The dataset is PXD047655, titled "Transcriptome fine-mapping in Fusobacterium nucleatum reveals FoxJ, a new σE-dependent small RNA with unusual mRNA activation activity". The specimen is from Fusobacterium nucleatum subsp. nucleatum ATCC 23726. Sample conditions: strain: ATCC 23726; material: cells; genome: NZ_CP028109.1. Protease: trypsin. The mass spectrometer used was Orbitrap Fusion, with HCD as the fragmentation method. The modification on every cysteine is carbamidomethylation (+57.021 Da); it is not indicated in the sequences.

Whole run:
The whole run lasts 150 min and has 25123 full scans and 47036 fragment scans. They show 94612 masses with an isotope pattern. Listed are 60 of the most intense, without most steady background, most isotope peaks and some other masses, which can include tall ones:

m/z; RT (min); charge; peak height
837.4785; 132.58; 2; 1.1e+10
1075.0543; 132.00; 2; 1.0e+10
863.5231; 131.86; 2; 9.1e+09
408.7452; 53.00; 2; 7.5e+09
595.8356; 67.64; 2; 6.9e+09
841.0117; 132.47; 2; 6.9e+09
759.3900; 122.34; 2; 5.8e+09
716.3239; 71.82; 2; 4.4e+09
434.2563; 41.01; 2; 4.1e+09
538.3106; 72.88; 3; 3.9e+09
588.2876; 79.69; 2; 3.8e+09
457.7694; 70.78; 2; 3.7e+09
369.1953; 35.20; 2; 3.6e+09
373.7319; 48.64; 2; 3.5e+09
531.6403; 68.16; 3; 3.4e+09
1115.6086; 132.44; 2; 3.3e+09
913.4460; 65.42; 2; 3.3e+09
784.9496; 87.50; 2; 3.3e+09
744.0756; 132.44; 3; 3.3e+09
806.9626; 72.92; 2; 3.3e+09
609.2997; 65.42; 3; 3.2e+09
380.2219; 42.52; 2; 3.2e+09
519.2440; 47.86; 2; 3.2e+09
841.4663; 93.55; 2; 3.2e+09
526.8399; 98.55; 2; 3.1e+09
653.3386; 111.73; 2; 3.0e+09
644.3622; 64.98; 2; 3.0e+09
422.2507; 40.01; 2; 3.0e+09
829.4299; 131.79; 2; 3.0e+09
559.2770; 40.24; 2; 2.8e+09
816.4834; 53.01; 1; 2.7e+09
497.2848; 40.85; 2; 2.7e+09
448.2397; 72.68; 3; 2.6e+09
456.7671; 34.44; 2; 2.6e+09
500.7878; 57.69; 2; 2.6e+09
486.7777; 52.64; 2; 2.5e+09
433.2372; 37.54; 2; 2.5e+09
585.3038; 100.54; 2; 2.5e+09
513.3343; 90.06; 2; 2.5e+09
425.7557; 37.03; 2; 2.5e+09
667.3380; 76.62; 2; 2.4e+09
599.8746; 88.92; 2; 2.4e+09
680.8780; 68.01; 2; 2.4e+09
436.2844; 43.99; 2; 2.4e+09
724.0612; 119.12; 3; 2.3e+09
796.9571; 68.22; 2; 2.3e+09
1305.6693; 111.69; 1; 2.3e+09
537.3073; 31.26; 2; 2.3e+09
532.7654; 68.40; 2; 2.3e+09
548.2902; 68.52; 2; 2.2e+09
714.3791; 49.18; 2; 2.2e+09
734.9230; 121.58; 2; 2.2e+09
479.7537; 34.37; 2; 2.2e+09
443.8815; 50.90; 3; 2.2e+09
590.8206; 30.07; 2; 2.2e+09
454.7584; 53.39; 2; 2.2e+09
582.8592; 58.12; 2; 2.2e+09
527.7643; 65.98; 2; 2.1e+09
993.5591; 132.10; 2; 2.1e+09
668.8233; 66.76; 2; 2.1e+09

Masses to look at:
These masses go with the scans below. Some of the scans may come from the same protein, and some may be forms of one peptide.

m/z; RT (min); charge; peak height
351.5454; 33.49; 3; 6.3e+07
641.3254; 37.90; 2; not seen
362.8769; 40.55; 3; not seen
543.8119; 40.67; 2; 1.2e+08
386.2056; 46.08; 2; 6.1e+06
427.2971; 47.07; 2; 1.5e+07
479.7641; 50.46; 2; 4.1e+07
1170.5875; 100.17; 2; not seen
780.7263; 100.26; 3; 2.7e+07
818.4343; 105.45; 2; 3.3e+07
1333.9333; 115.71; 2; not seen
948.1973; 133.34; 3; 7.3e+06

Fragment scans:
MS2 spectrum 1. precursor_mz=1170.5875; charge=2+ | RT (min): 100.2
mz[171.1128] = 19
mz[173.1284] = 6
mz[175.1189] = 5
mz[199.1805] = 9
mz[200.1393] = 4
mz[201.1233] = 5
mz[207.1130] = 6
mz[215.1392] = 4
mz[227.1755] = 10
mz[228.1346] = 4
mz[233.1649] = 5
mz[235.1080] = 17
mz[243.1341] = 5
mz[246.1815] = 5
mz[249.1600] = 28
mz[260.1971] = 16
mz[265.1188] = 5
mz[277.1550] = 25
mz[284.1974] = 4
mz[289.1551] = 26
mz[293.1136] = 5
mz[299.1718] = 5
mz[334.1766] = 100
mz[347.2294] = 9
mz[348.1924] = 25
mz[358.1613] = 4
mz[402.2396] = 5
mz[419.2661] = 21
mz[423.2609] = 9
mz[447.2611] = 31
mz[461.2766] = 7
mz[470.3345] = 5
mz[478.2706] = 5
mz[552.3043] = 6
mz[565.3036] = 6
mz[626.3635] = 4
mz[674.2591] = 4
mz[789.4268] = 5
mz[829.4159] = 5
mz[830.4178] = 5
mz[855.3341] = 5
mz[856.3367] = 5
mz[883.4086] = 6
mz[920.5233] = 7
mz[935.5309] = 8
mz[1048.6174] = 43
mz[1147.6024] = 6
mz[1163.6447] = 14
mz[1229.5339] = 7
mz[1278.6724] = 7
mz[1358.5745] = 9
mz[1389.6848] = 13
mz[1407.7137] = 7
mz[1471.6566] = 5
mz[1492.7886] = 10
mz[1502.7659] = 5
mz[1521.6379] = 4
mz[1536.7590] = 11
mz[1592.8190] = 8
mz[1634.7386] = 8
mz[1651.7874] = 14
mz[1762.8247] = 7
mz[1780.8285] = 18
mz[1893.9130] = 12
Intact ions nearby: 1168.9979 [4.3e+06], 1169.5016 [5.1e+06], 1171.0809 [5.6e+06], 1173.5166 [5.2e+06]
Marked peaks:
ion	m/z
y2 +IK	260.1971
y3 +Y	423.2609
y4 +E	552.3043
y7 +RNI	935.5309
y8 +I	1048.6174
y9 +D	1163.6447
y10 +D	1278.6724
y11 +E	1407.7137
y12 +E	1536.7590
y13 +D	1651.7874
y14 +E	1780.8285
y15 +I	1893.9130
b2 +VA	171.1128
b3 +Y	334.1766
b4 +L	447.2611
y14-H2O	1762.8247
a4	419.2661
internal-LI-CO	199.1805
internal-NI-CO	200.1393
internal-AY-CO	207.1130
internal-IE-CO	215.1392
internal-LI	227.1755
internal-NI	228.1346
internal-AY	235.1080
internal-IE	243.1341
internal-YL-CO	249.1600
internal-EY-CO	265.1188
internal-YL	277.1550
internal-EY	293.1136
internal-AYL	348.1924
internal-IED	358.1613
internal-AYLI	461.2766
Proposed sequence: VAYLIEDEEDDIRNIEYIK (0.99)
Protein: Cupin domain protein (HMPREF0397_1785, D5RF00)

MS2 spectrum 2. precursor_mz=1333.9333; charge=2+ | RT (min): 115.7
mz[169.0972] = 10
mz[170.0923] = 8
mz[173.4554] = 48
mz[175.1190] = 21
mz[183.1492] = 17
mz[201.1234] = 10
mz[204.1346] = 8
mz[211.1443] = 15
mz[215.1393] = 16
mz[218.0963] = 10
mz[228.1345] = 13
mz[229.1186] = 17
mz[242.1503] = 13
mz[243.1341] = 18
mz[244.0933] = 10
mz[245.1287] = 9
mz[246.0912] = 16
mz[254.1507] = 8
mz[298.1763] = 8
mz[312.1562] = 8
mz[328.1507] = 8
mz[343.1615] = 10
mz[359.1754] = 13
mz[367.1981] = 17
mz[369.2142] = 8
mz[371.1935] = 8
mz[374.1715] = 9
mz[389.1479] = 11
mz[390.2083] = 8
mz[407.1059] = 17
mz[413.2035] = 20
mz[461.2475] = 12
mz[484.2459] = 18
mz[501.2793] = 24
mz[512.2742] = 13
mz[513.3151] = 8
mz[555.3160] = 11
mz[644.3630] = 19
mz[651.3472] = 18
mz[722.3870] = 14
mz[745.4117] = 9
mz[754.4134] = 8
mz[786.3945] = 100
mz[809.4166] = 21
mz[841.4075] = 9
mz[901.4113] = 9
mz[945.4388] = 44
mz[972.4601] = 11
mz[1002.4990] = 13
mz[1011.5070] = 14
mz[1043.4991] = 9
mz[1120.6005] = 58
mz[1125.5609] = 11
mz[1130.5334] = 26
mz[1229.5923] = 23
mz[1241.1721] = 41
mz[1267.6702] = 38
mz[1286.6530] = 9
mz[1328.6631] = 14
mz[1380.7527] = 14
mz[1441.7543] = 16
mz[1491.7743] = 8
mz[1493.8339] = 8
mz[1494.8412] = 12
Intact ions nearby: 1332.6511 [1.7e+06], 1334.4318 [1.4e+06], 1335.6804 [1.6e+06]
Marked peaks: no ion series assigned
Proposed sequence: no reliable match

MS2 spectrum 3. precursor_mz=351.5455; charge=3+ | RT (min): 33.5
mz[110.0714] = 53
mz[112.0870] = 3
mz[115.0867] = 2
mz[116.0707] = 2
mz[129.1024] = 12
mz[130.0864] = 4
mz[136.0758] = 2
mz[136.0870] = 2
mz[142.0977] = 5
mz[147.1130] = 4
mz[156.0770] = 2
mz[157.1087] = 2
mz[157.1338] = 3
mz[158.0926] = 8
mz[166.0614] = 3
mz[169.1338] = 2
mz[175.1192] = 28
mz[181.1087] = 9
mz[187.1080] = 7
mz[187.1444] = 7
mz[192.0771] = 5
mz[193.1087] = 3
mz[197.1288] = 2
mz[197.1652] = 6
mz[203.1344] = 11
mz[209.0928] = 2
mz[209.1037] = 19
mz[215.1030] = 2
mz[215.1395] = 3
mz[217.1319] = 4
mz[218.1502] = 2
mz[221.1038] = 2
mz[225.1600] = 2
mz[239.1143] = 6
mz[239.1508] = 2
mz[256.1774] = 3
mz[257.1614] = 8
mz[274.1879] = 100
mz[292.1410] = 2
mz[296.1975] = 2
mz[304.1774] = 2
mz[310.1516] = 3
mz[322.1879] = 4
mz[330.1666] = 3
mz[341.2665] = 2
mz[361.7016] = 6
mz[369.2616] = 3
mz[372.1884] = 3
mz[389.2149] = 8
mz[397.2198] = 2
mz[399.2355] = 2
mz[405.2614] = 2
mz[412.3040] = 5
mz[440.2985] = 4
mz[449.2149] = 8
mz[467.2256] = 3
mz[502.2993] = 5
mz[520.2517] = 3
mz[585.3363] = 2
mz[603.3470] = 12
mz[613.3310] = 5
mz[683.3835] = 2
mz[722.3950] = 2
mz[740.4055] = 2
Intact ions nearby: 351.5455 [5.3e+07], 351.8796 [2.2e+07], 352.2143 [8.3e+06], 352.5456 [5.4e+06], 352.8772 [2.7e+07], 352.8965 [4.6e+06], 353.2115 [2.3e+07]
Marked peaks:
ion	m/z
y1 +R	175.1192
y2 +V	274.1879
y3 +D	389.2149
y4 +L	502.2993
y5 +T	603.3470
y6 +H	740.4055
y1-H2O	157.1087
y1-NH3	158.0926
y2-H2O	256.1774
y2-NH3	257.1614
y3-NH3	372.1884
y5-H2O	585.3363
y6-H2O	722.3950
y6-H2O^2	361.7016
y7-H2O^2	397.2198
b2-NH3	225.1600
b3-NH3	296.1975
b4-NH3^2	217.1319
internal-AH-CO	181.1087
internal-DV-CO	187.1080
internal-TL-CO	187.1444
internal-TL-H2O	197.1288
internal-AH	209.1037
internal-DV	215.1030
internal-TL	215.1395
internal-HT-H2O	221.1038
internal-HT	239.1143
internal-AHT-H2O	292.1410
internal-AHT	310.1516
internal-IAH	322.1879
internal-TLD	330.1666
internal-HTLD	467.2256
imm H	110.0714
imm R-NH3	112.0870
Proposed sequence: KIAHTLDVR (0.99)
Protein: Cupin domain protein (HMPREF0397_1785, D5RF00)

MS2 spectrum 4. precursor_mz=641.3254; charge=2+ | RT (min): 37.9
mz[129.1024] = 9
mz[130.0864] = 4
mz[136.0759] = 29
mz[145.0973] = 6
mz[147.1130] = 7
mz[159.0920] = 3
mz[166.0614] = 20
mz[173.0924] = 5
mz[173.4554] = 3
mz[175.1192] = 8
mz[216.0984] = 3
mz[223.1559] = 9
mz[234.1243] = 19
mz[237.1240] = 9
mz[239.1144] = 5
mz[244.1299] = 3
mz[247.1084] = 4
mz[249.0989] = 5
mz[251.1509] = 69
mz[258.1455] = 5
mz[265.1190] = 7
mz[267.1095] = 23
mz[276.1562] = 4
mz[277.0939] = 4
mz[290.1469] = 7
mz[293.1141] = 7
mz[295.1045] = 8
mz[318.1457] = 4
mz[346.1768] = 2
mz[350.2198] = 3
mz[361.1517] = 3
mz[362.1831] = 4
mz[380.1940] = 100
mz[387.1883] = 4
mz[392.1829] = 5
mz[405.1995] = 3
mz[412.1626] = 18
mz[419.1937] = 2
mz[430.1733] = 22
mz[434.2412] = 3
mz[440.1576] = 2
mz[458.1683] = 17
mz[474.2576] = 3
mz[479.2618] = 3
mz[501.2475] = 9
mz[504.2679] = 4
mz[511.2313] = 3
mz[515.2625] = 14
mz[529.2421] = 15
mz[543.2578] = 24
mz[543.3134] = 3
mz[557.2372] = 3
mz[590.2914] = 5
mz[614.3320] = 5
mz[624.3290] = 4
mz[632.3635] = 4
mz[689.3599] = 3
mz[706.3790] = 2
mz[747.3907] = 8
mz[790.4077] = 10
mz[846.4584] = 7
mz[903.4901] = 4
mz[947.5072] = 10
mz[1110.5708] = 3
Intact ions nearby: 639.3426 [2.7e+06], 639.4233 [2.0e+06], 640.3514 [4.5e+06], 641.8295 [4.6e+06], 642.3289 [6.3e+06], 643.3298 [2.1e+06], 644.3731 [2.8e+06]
Marked peaks:
ion	m/z
y1 +R	175.1192
y2 +D	290.1469
y5 +GKD	590.2914
y6 +V	689.3599
y7 +T	790.4077
y8 +I	903.4901
y4-H2O	515.2625
b3-H2O	361.1517
imm Y	136.0759
Proposed sequence: YSQITVGKDDR (0.90)
Protein: Bacterial sugar transferase (wcfS, D5RFH4)

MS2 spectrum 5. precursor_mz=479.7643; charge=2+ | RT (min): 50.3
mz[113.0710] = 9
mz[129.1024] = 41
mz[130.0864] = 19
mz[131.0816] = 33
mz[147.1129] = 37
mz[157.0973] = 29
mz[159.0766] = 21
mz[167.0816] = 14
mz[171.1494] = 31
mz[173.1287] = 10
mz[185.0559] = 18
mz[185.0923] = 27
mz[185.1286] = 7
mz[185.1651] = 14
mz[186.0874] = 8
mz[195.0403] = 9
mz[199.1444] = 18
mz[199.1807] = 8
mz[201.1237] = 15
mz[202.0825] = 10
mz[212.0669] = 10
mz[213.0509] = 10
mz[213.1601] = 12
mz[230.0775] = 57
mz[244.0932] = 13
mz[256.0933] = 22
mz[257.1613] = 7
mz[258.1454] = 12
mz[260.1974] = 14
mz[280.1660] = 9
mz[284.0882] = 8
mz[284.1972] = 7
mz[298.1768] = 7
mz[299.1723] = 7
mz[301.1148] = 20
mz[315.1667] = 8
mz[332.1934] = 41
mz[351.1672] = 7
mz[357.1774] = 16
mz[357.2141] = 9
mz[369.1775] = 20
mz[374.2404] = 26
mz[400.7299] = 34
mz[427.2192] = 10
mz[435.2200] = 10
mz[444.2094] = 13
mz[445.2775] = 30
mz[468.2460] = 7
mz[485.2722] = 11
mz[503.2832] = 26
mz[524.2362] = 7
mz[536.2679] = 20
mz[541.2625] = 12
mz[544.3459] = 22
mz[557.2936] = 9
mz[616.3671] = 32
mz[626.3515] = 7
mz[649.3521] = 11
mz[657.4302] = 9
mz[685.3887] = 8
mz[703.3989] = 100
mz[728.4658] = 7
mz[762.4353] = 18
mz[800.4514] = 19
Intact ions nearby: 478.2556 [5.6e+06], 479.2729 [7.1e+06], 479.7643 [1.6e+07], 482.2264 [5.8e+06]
Marked peaks:
ion	m/z
y1 +K	147.1129
y2 +L	260.1974
y3 +N	374.2404
y4 +E	503.2832
y5 +I	616.3671
y6 +S	703.3989
y7 +P	800.4514
y7^2	400.7299
b2 +AS	159.0766
y1-H2O	129.1024
y1-NH3	130.0864
y3-NH3	357.2141
y4-H2O	485.2722
y6-H2O	685.3887
a2	131.0816
internal-PSI-H2O	280.1660
internal-PSI	298.1768
internal-IEN	357.1774
internal-PSIE	427.2192
internal-SIEN	444.2094
internal-PSIEN	541.2625
Proposed sequence: ASPSIENLK (0.99)
Protein: Cupin domain protein (HMPREF0397_1785, D5RF00)
Probably mixed in: DNALVIGQK, 2+, precursor 479.27. Ions: b2 230.0775, b3 301.1148, y3 332.1934, y4 445.2775, y5 544.3459, b6 626.3515, y6 657.4302, y7 728.4658

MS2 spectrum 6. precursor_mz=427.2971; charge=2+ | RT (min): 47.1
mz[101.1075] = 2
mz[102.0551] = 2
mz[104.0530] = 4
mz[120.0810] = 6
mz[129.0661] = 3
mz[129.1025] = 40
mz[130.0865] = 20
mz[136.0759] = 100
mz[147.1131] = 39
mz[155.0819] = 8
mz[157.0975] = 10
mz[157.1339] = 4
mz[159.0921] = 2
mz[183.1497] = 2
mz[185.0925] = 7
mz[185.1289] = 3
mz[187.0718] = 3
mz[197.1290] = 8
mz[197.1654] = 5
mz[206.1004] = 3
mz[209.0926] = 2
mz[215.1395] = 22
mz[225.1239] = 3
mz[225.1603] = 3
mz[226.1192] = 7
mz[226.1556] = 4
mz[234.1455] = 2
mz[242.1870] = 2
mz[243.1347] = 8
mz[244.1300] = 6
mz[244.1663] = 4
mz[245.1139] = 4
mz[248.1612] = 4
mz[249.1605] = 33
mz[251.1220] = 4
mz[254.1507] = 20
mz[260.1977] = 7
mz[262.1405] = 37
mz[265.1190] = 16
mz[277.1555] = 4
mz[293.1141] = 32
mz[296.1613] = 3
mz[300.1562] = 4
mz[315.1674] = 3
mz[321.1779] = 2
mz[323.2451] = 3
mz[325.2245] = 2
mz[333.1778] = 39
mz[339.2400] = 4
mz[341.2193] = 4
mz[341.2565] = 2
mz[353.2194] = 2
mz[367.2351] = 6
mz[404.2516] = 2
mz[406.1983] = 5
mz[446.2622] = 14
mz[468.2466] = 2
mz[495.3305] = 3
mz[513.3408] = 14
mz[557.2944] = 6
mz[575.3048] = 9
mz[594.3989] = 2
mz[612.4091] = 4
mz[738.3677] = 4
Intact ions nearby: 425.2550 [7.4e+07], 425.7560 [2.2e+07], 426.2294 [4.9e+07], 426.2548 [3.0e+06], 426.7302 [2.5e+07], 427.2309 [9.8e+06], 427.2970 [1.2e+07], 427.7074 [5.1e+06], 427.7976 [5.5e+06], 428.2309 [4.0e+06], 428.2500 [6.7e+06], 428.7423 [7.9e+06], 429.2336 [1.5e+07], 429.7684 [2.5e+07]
Marked peaks:
ion	m/z
y1 +K	147.1131
y2 +I	260.1977
b2 +AI	185.1289
b4 +AP	353.2194
b6 +LK	594.3989
y1-H2O	129.1025
y1-NH3	130.0865
y2-H2O	242.1870
a2	157.1339
a4	325.2245
imm K	101.1075
Proposed sequence: AIAPLKIK (0.45) / KLVPGVLK (0.25) / something else (0.30)
Protein: B12-binding domain-containing radical SAM protein (DNF10_07980, A0A323U8X1), if the peptide is right

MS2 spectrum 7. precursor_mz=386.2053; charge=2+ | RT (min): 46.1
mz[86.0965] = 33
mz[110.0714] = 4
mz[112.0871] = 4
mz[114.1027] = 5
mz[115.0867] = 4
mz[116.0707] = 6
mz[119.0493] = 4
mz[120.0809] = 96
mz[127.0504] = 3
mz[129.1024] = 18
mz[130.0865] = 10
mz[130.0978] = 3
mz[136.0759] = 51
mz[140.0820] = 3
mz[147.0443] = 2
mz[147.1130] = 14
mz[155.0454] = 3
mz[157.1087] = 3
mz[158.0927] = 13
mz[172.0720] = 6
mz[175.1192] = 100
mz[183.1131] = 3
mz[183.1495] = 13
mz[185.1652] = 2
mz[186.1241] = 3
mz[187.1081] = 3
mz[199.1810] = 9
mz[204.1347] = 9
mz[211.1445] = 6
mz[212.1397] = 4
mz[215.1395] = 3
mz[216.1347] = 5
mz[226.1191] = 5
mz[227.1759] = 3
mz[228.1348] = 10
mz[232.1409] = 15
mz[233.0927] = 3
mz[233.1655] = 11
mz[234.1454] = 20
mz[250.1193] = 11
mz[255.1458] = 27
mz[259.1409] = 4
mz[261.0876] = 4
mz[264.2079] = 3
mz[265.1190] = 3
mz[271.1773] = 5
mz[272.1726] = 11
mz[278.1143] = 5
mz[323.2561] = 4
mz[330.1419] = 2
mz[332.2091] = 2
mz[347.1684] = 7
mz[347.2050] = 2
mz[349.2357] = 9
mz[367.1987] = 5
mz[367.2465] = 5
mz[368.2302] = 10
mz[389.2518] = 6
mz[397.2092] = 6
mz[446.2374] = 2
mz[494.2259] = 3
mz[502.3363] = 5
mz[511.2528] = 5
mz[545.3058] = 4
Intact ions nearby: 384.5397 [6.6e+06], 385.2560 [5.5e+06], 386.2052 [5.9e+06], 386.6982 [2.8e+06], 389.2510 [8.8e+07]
Marked peaks: no ion series assigned
Proposed sequence: none found

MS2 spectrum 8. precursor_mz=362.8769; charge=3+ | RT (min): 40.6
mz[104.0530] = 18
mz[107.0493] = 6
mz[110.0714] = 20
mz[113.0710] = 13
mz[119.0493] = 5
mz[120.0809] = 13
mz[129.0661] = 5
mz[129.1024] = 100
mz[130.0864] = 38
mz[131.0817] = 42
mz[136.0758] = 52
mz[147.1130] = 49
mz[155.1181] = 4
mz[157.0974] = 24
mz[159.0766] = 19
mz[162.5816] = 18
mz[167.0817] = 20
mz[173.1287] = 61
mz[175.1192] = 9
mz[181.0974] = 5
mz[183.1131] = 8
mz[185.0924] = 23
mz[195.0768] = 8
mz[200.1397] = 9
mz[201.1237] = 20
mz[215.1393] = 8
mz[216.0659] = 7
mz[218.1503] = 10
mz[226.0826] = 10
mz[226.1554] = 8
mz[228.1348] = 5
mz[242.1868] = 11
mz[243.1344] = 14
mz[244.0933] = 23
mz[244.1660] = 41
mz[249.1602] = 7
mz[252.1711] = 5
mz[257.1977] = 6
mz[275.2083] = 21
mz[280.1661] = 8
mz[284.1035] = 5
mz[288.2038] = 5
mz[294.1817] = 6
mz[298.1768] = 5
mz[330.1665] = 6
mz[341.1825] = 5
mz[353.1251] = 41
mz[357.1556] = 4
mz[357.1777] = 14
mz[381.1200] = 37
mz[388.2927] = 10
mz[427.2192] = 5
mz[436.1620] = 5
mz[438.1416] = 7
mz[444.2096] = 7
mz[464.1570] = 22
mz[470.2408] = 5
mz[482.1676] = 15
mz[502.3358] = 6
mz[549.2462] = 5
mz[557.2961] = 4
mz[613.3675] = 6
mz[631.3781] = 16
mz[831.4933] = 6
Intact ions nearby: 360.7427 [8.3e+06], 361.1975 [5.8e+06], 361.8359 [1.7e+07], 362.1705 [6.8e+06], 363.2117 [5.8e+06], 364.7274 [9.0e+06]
Against scan 5, this peptide measures about 128.09 Da heavier. The peaks in common include that scan's b2 and y1. Shifted by that mass: that scan's y2 to 388.2927 (y3 here), y3 to 502.3358 (y4 here), y4 to 631.3781 (y5 here), y6 to 831.4933 (y7 here).
Marked peaks:
ion	m/z
y1 +K	147.1130
y2 +K	275.2083
y3 +L	388.2927
y4 +N	502.3358
y5 +E	631.3781
y7 +SI	831.4933
b2 +AS	159.0766
y1-H2O	129.1024
y1-NH3	130.0864
y2-H2O	257.1977
y5-H2O	613.3675
a2	131.0817
a3	228.1348
internal-PSI-H2O	280.1661
internal-PSI	298.1768
internal-SIE	330.1665
internal-IEN	357.1777
internal-PSIE	427.2192
internal-SIEN	444.2096
Proposed sequence: ASPSIENLKK (0.99)
Protein: Cupin domain protein (HMPREF0397_1785, D5RF00)

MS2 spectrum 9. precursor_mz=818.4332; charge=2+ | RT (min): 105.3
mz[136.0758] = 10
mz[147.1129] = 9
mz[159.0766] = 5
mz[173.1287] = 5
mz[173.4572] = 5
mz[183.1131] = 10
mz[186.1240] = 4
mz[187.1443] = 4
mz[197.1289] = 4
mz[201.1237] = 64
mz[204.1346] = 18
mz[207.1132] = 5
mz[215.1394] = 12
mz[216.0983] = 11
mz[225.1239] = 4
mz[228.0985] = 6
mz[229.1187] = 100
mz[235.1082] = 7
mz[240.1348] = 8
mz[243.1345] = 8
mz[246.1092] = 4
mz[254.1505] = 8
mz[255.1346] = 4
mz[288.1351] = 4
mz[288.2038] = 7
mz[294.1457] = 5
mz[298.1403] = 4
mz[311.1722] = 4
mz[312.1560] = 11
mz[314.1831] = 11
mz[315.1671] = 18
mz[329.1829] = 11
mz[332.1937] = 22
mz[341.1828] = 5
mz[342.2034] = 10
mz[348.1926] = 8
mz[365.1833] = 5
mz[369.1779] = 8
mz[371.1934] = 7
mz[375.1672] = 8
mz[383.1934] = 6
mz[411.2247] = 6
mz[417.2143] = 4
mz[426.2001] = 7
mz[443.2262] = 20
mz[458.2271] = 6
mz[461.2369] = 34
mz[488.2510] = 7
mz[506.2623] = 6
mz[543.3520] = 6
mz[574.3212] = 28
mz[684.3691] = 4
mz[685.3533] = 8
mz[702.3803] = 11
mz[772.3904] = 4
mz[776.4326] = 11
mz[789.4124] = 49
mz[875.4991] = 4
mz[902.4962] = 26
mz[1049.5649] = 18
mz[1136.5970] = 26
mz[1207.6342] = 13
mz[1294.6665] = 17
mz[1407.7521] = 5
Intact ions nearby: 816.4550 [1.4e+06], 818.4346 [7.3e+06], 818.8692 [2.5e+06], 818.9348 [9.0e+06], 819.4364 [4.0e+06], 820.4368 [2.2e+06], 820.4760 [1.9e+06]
Marked peaks:
ion	m/z
y1 +K	147.1129
y2 +G	204.1346
y3 +Q	332.1937
y4 +E	461.2369
y5 +I	574.3212
y6 +Q	702.3803
y7 +S	789.4124
y8 +L	902.4962
y9 +F	1049.5649
y10 +S	1136.5970
y11 +A	1207.6342
y12 +S	1294.6665
y13 +L	1407.7521
b2 +VE	229.1187
b3 +L	342.2034
y2-H2O	186.1240
y3-H2O	314.1831
y3-NH3	315.1671
y4-H2O	443.2262
y6-H2O	684.3691
y6-NH3	685.3533
y7-NH3	772.3904
b4-H2O	411.2247
a2	201.1237
internal-SA	159.0766
internal-SF-CO	207.1132
internal-EL-CO	215.1394
internal-SQ	216.0983
internal-EL-H2O	225.1239
internal-SAS-H2O	228.0985
internal-SF	235.1082
internal-EL	243.1345
internal-SAS	246.1092
internal-LSQ-H2O	311.1722
internal-LSQ	329.1829
internal-SFL	348.1926
internal-QIE	371.1934
internal-SQIE	458.2271
Proposed sequence: VELSASFLSQIEQGK (0.99)
Protein: Cupin domain protein (HMPREF0397_1785, D5RF00)

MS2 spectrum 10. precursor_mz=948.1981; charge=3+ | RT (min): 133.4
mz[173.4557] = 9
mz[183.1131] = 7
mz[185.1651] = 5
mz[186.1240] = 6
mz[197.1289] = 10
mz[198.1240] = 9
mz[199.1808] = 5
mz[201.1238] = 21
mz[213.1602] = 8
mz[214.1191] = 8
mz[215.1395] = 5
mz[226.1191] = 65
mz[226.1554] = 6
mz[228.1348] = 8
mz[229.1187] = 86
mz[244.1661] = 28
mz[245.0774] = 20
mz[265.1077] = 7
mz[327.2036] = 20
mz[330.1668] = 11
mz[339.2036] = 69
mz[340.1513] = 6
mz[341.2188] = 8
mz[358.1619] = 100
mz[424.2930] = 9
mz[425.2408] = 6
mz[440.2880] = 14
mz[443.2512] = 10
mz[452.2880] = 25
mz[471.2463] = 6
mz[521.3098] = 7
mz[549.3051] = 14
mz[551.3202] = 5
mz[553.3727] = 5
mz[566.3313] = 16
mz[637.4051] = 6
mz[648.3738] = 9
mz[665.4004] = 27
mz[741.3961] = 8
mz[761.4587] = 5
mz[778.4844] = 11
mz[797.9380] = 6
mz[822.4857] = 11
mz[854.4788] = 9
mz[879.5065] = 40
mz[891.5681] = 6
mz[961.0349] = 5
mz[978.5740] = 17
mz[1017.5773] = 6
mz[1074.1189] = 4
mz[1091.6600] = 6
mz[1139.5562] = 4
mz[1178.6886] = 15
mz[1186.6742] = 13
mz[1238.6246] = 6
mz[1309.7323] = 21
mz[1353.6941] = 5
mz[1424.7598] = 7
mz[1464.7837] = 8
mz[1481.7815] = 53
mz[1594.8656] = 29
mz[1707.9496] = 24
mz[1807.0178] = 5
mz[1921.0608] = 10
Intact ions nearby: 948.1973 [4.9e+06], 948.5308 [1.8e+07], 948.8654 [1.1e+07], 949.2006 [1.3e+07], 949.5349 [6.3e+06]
Marked peaks:
ion	m/z
y2 +PK	244.1661
y7	822.4857
y8 +G	879.5065
y9 +V	978.5740
y10 +L	1091.6600
y11 +S	1178.6886
y12 +M	1309.7323
y13 +D	1424.7598
y14 +G	1481.7815
y14^2	741.3961
y15 +I	1594.8656
y15^2	797.9380
y16 +L	1707.9496
y16^2	854.4788
y17 +V	1807.0178
y18 +N	1921.0608
y18^2	961.0349
y19^2 +I	1017.5773
y20^2 +L	1074.1189
y22^2 +PQ	1186.6742
b2 +LD	229.1187
b3 +E	358.1619
b4 +I	471.2463
y2-H2O	226.1554
y5-H2O	551.3202
b3-H2O	340.1513
a2	201.1238
a3	330.1668
a4	443.2512
internal-VL-CO	185.1651
internal-NV-CO	186.1240
internal-VP	197.1289
internal-PQ-CO	198.1240
internal-VL	213.1602
internal-NV	214.1191
internal-PQ	226.1191
internal-IN	228.1348
internal-DE	245.0774
internal-INV	327.2036
internal-IPQ	339.2036
internal-LIN	341.2188
internal-LINV	440.2880
internal-IPQL	452.2880
internal-PQLIN	566.3313
internal-PQLINV	665.4004
Proposed sequence: LDEIPQLINVLIGDMSLVGPRPEVPK (0.98)
Protein: Bacterial sugar transferase (wcfS, D5RFH4)

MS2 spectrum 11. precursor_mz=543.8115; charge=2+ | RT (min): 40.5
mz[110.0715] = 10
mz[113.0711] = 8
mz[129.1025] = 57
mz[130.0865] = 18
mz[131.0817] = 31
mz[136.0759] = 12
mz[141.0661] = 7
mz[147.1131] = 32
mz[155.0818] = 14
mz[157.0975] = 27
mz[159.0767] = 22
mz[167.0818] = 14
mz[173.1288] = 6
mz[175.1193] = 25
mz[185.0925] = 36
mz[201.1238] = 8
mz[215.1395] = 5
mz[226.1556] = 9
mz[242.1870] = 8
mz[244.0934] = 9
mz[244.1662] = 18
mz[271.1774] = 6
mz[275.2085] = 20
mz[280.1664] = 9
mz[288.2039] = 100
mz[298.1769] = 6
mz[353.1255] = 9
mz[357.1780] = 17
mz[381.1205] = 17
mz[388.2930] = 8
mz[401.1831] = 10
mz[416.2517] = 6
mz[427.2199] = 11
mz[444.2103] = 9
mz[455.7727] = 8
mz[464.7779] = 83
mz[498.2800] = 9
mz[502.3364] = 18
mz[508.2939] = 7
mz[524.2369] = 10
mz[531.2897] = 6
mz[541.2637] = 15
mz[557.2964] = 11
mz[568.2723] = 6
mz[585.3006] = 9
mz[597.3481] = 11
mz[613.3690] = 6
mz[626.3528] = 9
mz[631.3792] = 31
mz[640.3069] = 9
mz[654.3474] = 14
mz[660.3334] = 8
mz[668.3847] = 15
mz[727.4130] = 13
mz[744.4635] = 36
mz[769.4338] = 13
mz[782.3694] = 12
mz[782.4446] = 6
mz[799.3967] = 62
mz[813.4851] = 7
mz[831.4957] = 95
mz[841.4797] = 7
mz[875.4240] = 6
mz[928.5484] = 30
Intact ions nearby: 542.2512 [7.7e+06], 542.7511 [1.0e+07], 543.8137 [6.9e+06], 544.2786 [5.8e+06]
The same neutral mass as scan 8, at another charge and at about the same time. Shared peaks include that scan's b2, y1, y2, y3, y4, y5 and y7.
Marked peaks:
ion	m/z
y1 +K	147.1131
y2 +K	275.2085
y3 +L	388.2930
y4 +N	502.3364
y5 +E	631.3792
y6 +I	744.4635
y7 +S	831.4957
y7^2	416.2517
y8 +P	928.5484
y8^2	464.7779
y9^2 +S	508.2939
b2 +AS	159.0767
y1-H2O	129.1025
y1-NH3	130.0865
y5-H2O	613.3690
y7-H2O	813.4851
y8-H2O^2	455.7727
b2-H2O	141.0661
a2	131.0817
internal-PSI-H2O	280.1664
internal-PSI	298.1769
internal-IEN	357.1780
internal-PSIE	427.2199
internal-SIEN	444.2103
internal-PSIEN	541.2637
internal-PSIENL	654.3474
Proposed sequence: ASPSIENLKK (0.99)
Protein: Cupin domain protein (HMPREF0397_1785, D5RF00)

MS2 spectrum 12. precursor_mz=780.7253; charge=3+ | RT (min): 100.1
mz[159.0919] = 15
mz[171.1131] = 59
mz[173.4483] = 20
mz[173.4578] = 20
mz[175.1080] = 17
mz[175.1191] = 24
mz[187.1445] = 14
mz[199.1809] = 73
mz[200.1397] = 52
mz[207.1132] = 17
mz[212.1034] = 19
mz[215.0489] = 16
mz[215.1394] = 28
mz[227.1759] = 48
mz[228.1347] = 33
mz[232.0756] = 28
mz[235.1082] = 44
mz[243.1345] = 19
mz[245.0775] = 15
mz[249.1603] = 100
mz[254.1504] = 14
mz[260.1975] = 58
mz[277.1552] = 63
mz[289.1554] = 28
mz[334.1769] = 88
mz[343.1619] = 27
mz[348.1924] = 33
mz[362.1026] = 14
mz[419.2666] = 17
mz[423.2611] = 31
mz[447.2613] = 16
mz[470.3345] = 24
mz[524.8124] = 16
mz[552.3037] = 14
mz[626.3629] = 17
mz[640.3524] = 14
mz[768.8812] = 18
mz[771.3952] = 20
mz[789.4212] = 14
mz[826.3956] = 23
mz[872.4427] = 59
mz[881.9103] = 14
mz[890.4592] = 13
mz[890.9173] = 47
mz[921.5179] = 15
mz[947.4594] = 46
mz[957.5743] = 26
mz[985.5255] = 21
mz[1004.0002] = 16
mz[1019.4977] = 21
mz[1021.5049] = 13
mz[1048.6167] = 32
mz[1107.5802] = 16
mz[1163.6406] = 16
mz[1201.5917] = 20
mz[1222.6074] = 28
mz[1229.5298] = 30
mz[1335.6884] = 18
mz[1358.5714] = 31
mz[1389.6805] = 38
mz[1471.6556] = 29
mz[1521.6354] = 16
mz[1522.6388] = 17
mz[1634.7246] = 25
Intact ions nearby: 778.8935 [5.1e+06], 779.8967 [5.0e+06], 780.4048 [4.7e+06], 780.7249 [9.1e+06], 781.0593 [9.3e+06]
The same neutral mass as scan 1, in a different charge state and at about the same time. The peaks in common include that scan's b2, b3, b4, y2, y3, y4, y8 and y9.
Marked peaks:
ion	m/z
y2 +IK	260.1975
y3 +Y	423.2611
y4 +E	552.3037
y8	1048.6167
y8^2	524.8124
y9 +D	1163.6406
y12^2 +EED	768.8812
y13^2 +D	826.3956
y14^2 +E	890.9173
y15^2 +I	947.4594
y16^2 +L	1004.0002
b2 +VA	171.1131
b3 +Y	334.1769
b4 +L	447.2613
y14-H2O^2	881.9103
a4	419.2666
internal-AYL	348.1924
Proposed sequence: VAYLIEDEEDDIRNIEYIK (0.99)
Protein: Cupin domain protein (HMPREF0397_1785, D5RF00)

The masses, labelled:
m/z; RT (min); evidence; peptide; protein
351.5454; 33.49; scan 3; KIAHTLDVR; Cupin domain protein (D5RF00)
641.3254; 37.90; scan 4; YSQITVGKDDR; wcfS
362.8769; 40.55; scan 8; ASPSIENLKK; Cupin domain protein (D5RF00)
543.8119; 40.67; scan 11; ASPSIENLKK; Cupin domain protein (D5RF00)
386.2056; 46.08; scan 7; unassigned; -
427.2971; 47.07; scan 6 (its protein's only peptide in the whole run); AIAPLKIK (only a guess); B12-binding domain-containing radical SAM protein (A0A323U8X1), if the peptide is right (rests on one peptide)
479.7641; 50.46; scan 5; ASPSIENLK; Cupin domain protein (D5RF00)
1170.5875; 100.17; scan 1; VAYLIEDEEDDIRNIEYIK; Cupin domain protein (D5RF00)
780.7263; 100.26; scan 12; VAYLIEDEEDDIRNIEYIK; Cupin domain protein (D5RF00)
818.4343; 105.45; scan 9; VELSASFLSQIEQGK; Cupin domain protein (D5RF00)
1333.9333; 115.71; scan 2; unassigned; -
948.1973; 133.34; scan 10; LDEIPQLINVLIGDMSLVGPRPEVPK; wcfS

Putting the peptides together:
- Scans 1, 3, 5, 8, 9, 11 and 12: 5 peptides of Cupin domain protein (HMPREF0397_1785, D5RF00). These scans cover residues 25-76 of its 184 residues.
- Scans 4 and 10: 2 peptides of Bacterial sugar transferase (wcfS, D5RFH4). These scans cover residues 66-76 and 89-114 of its 195 residues.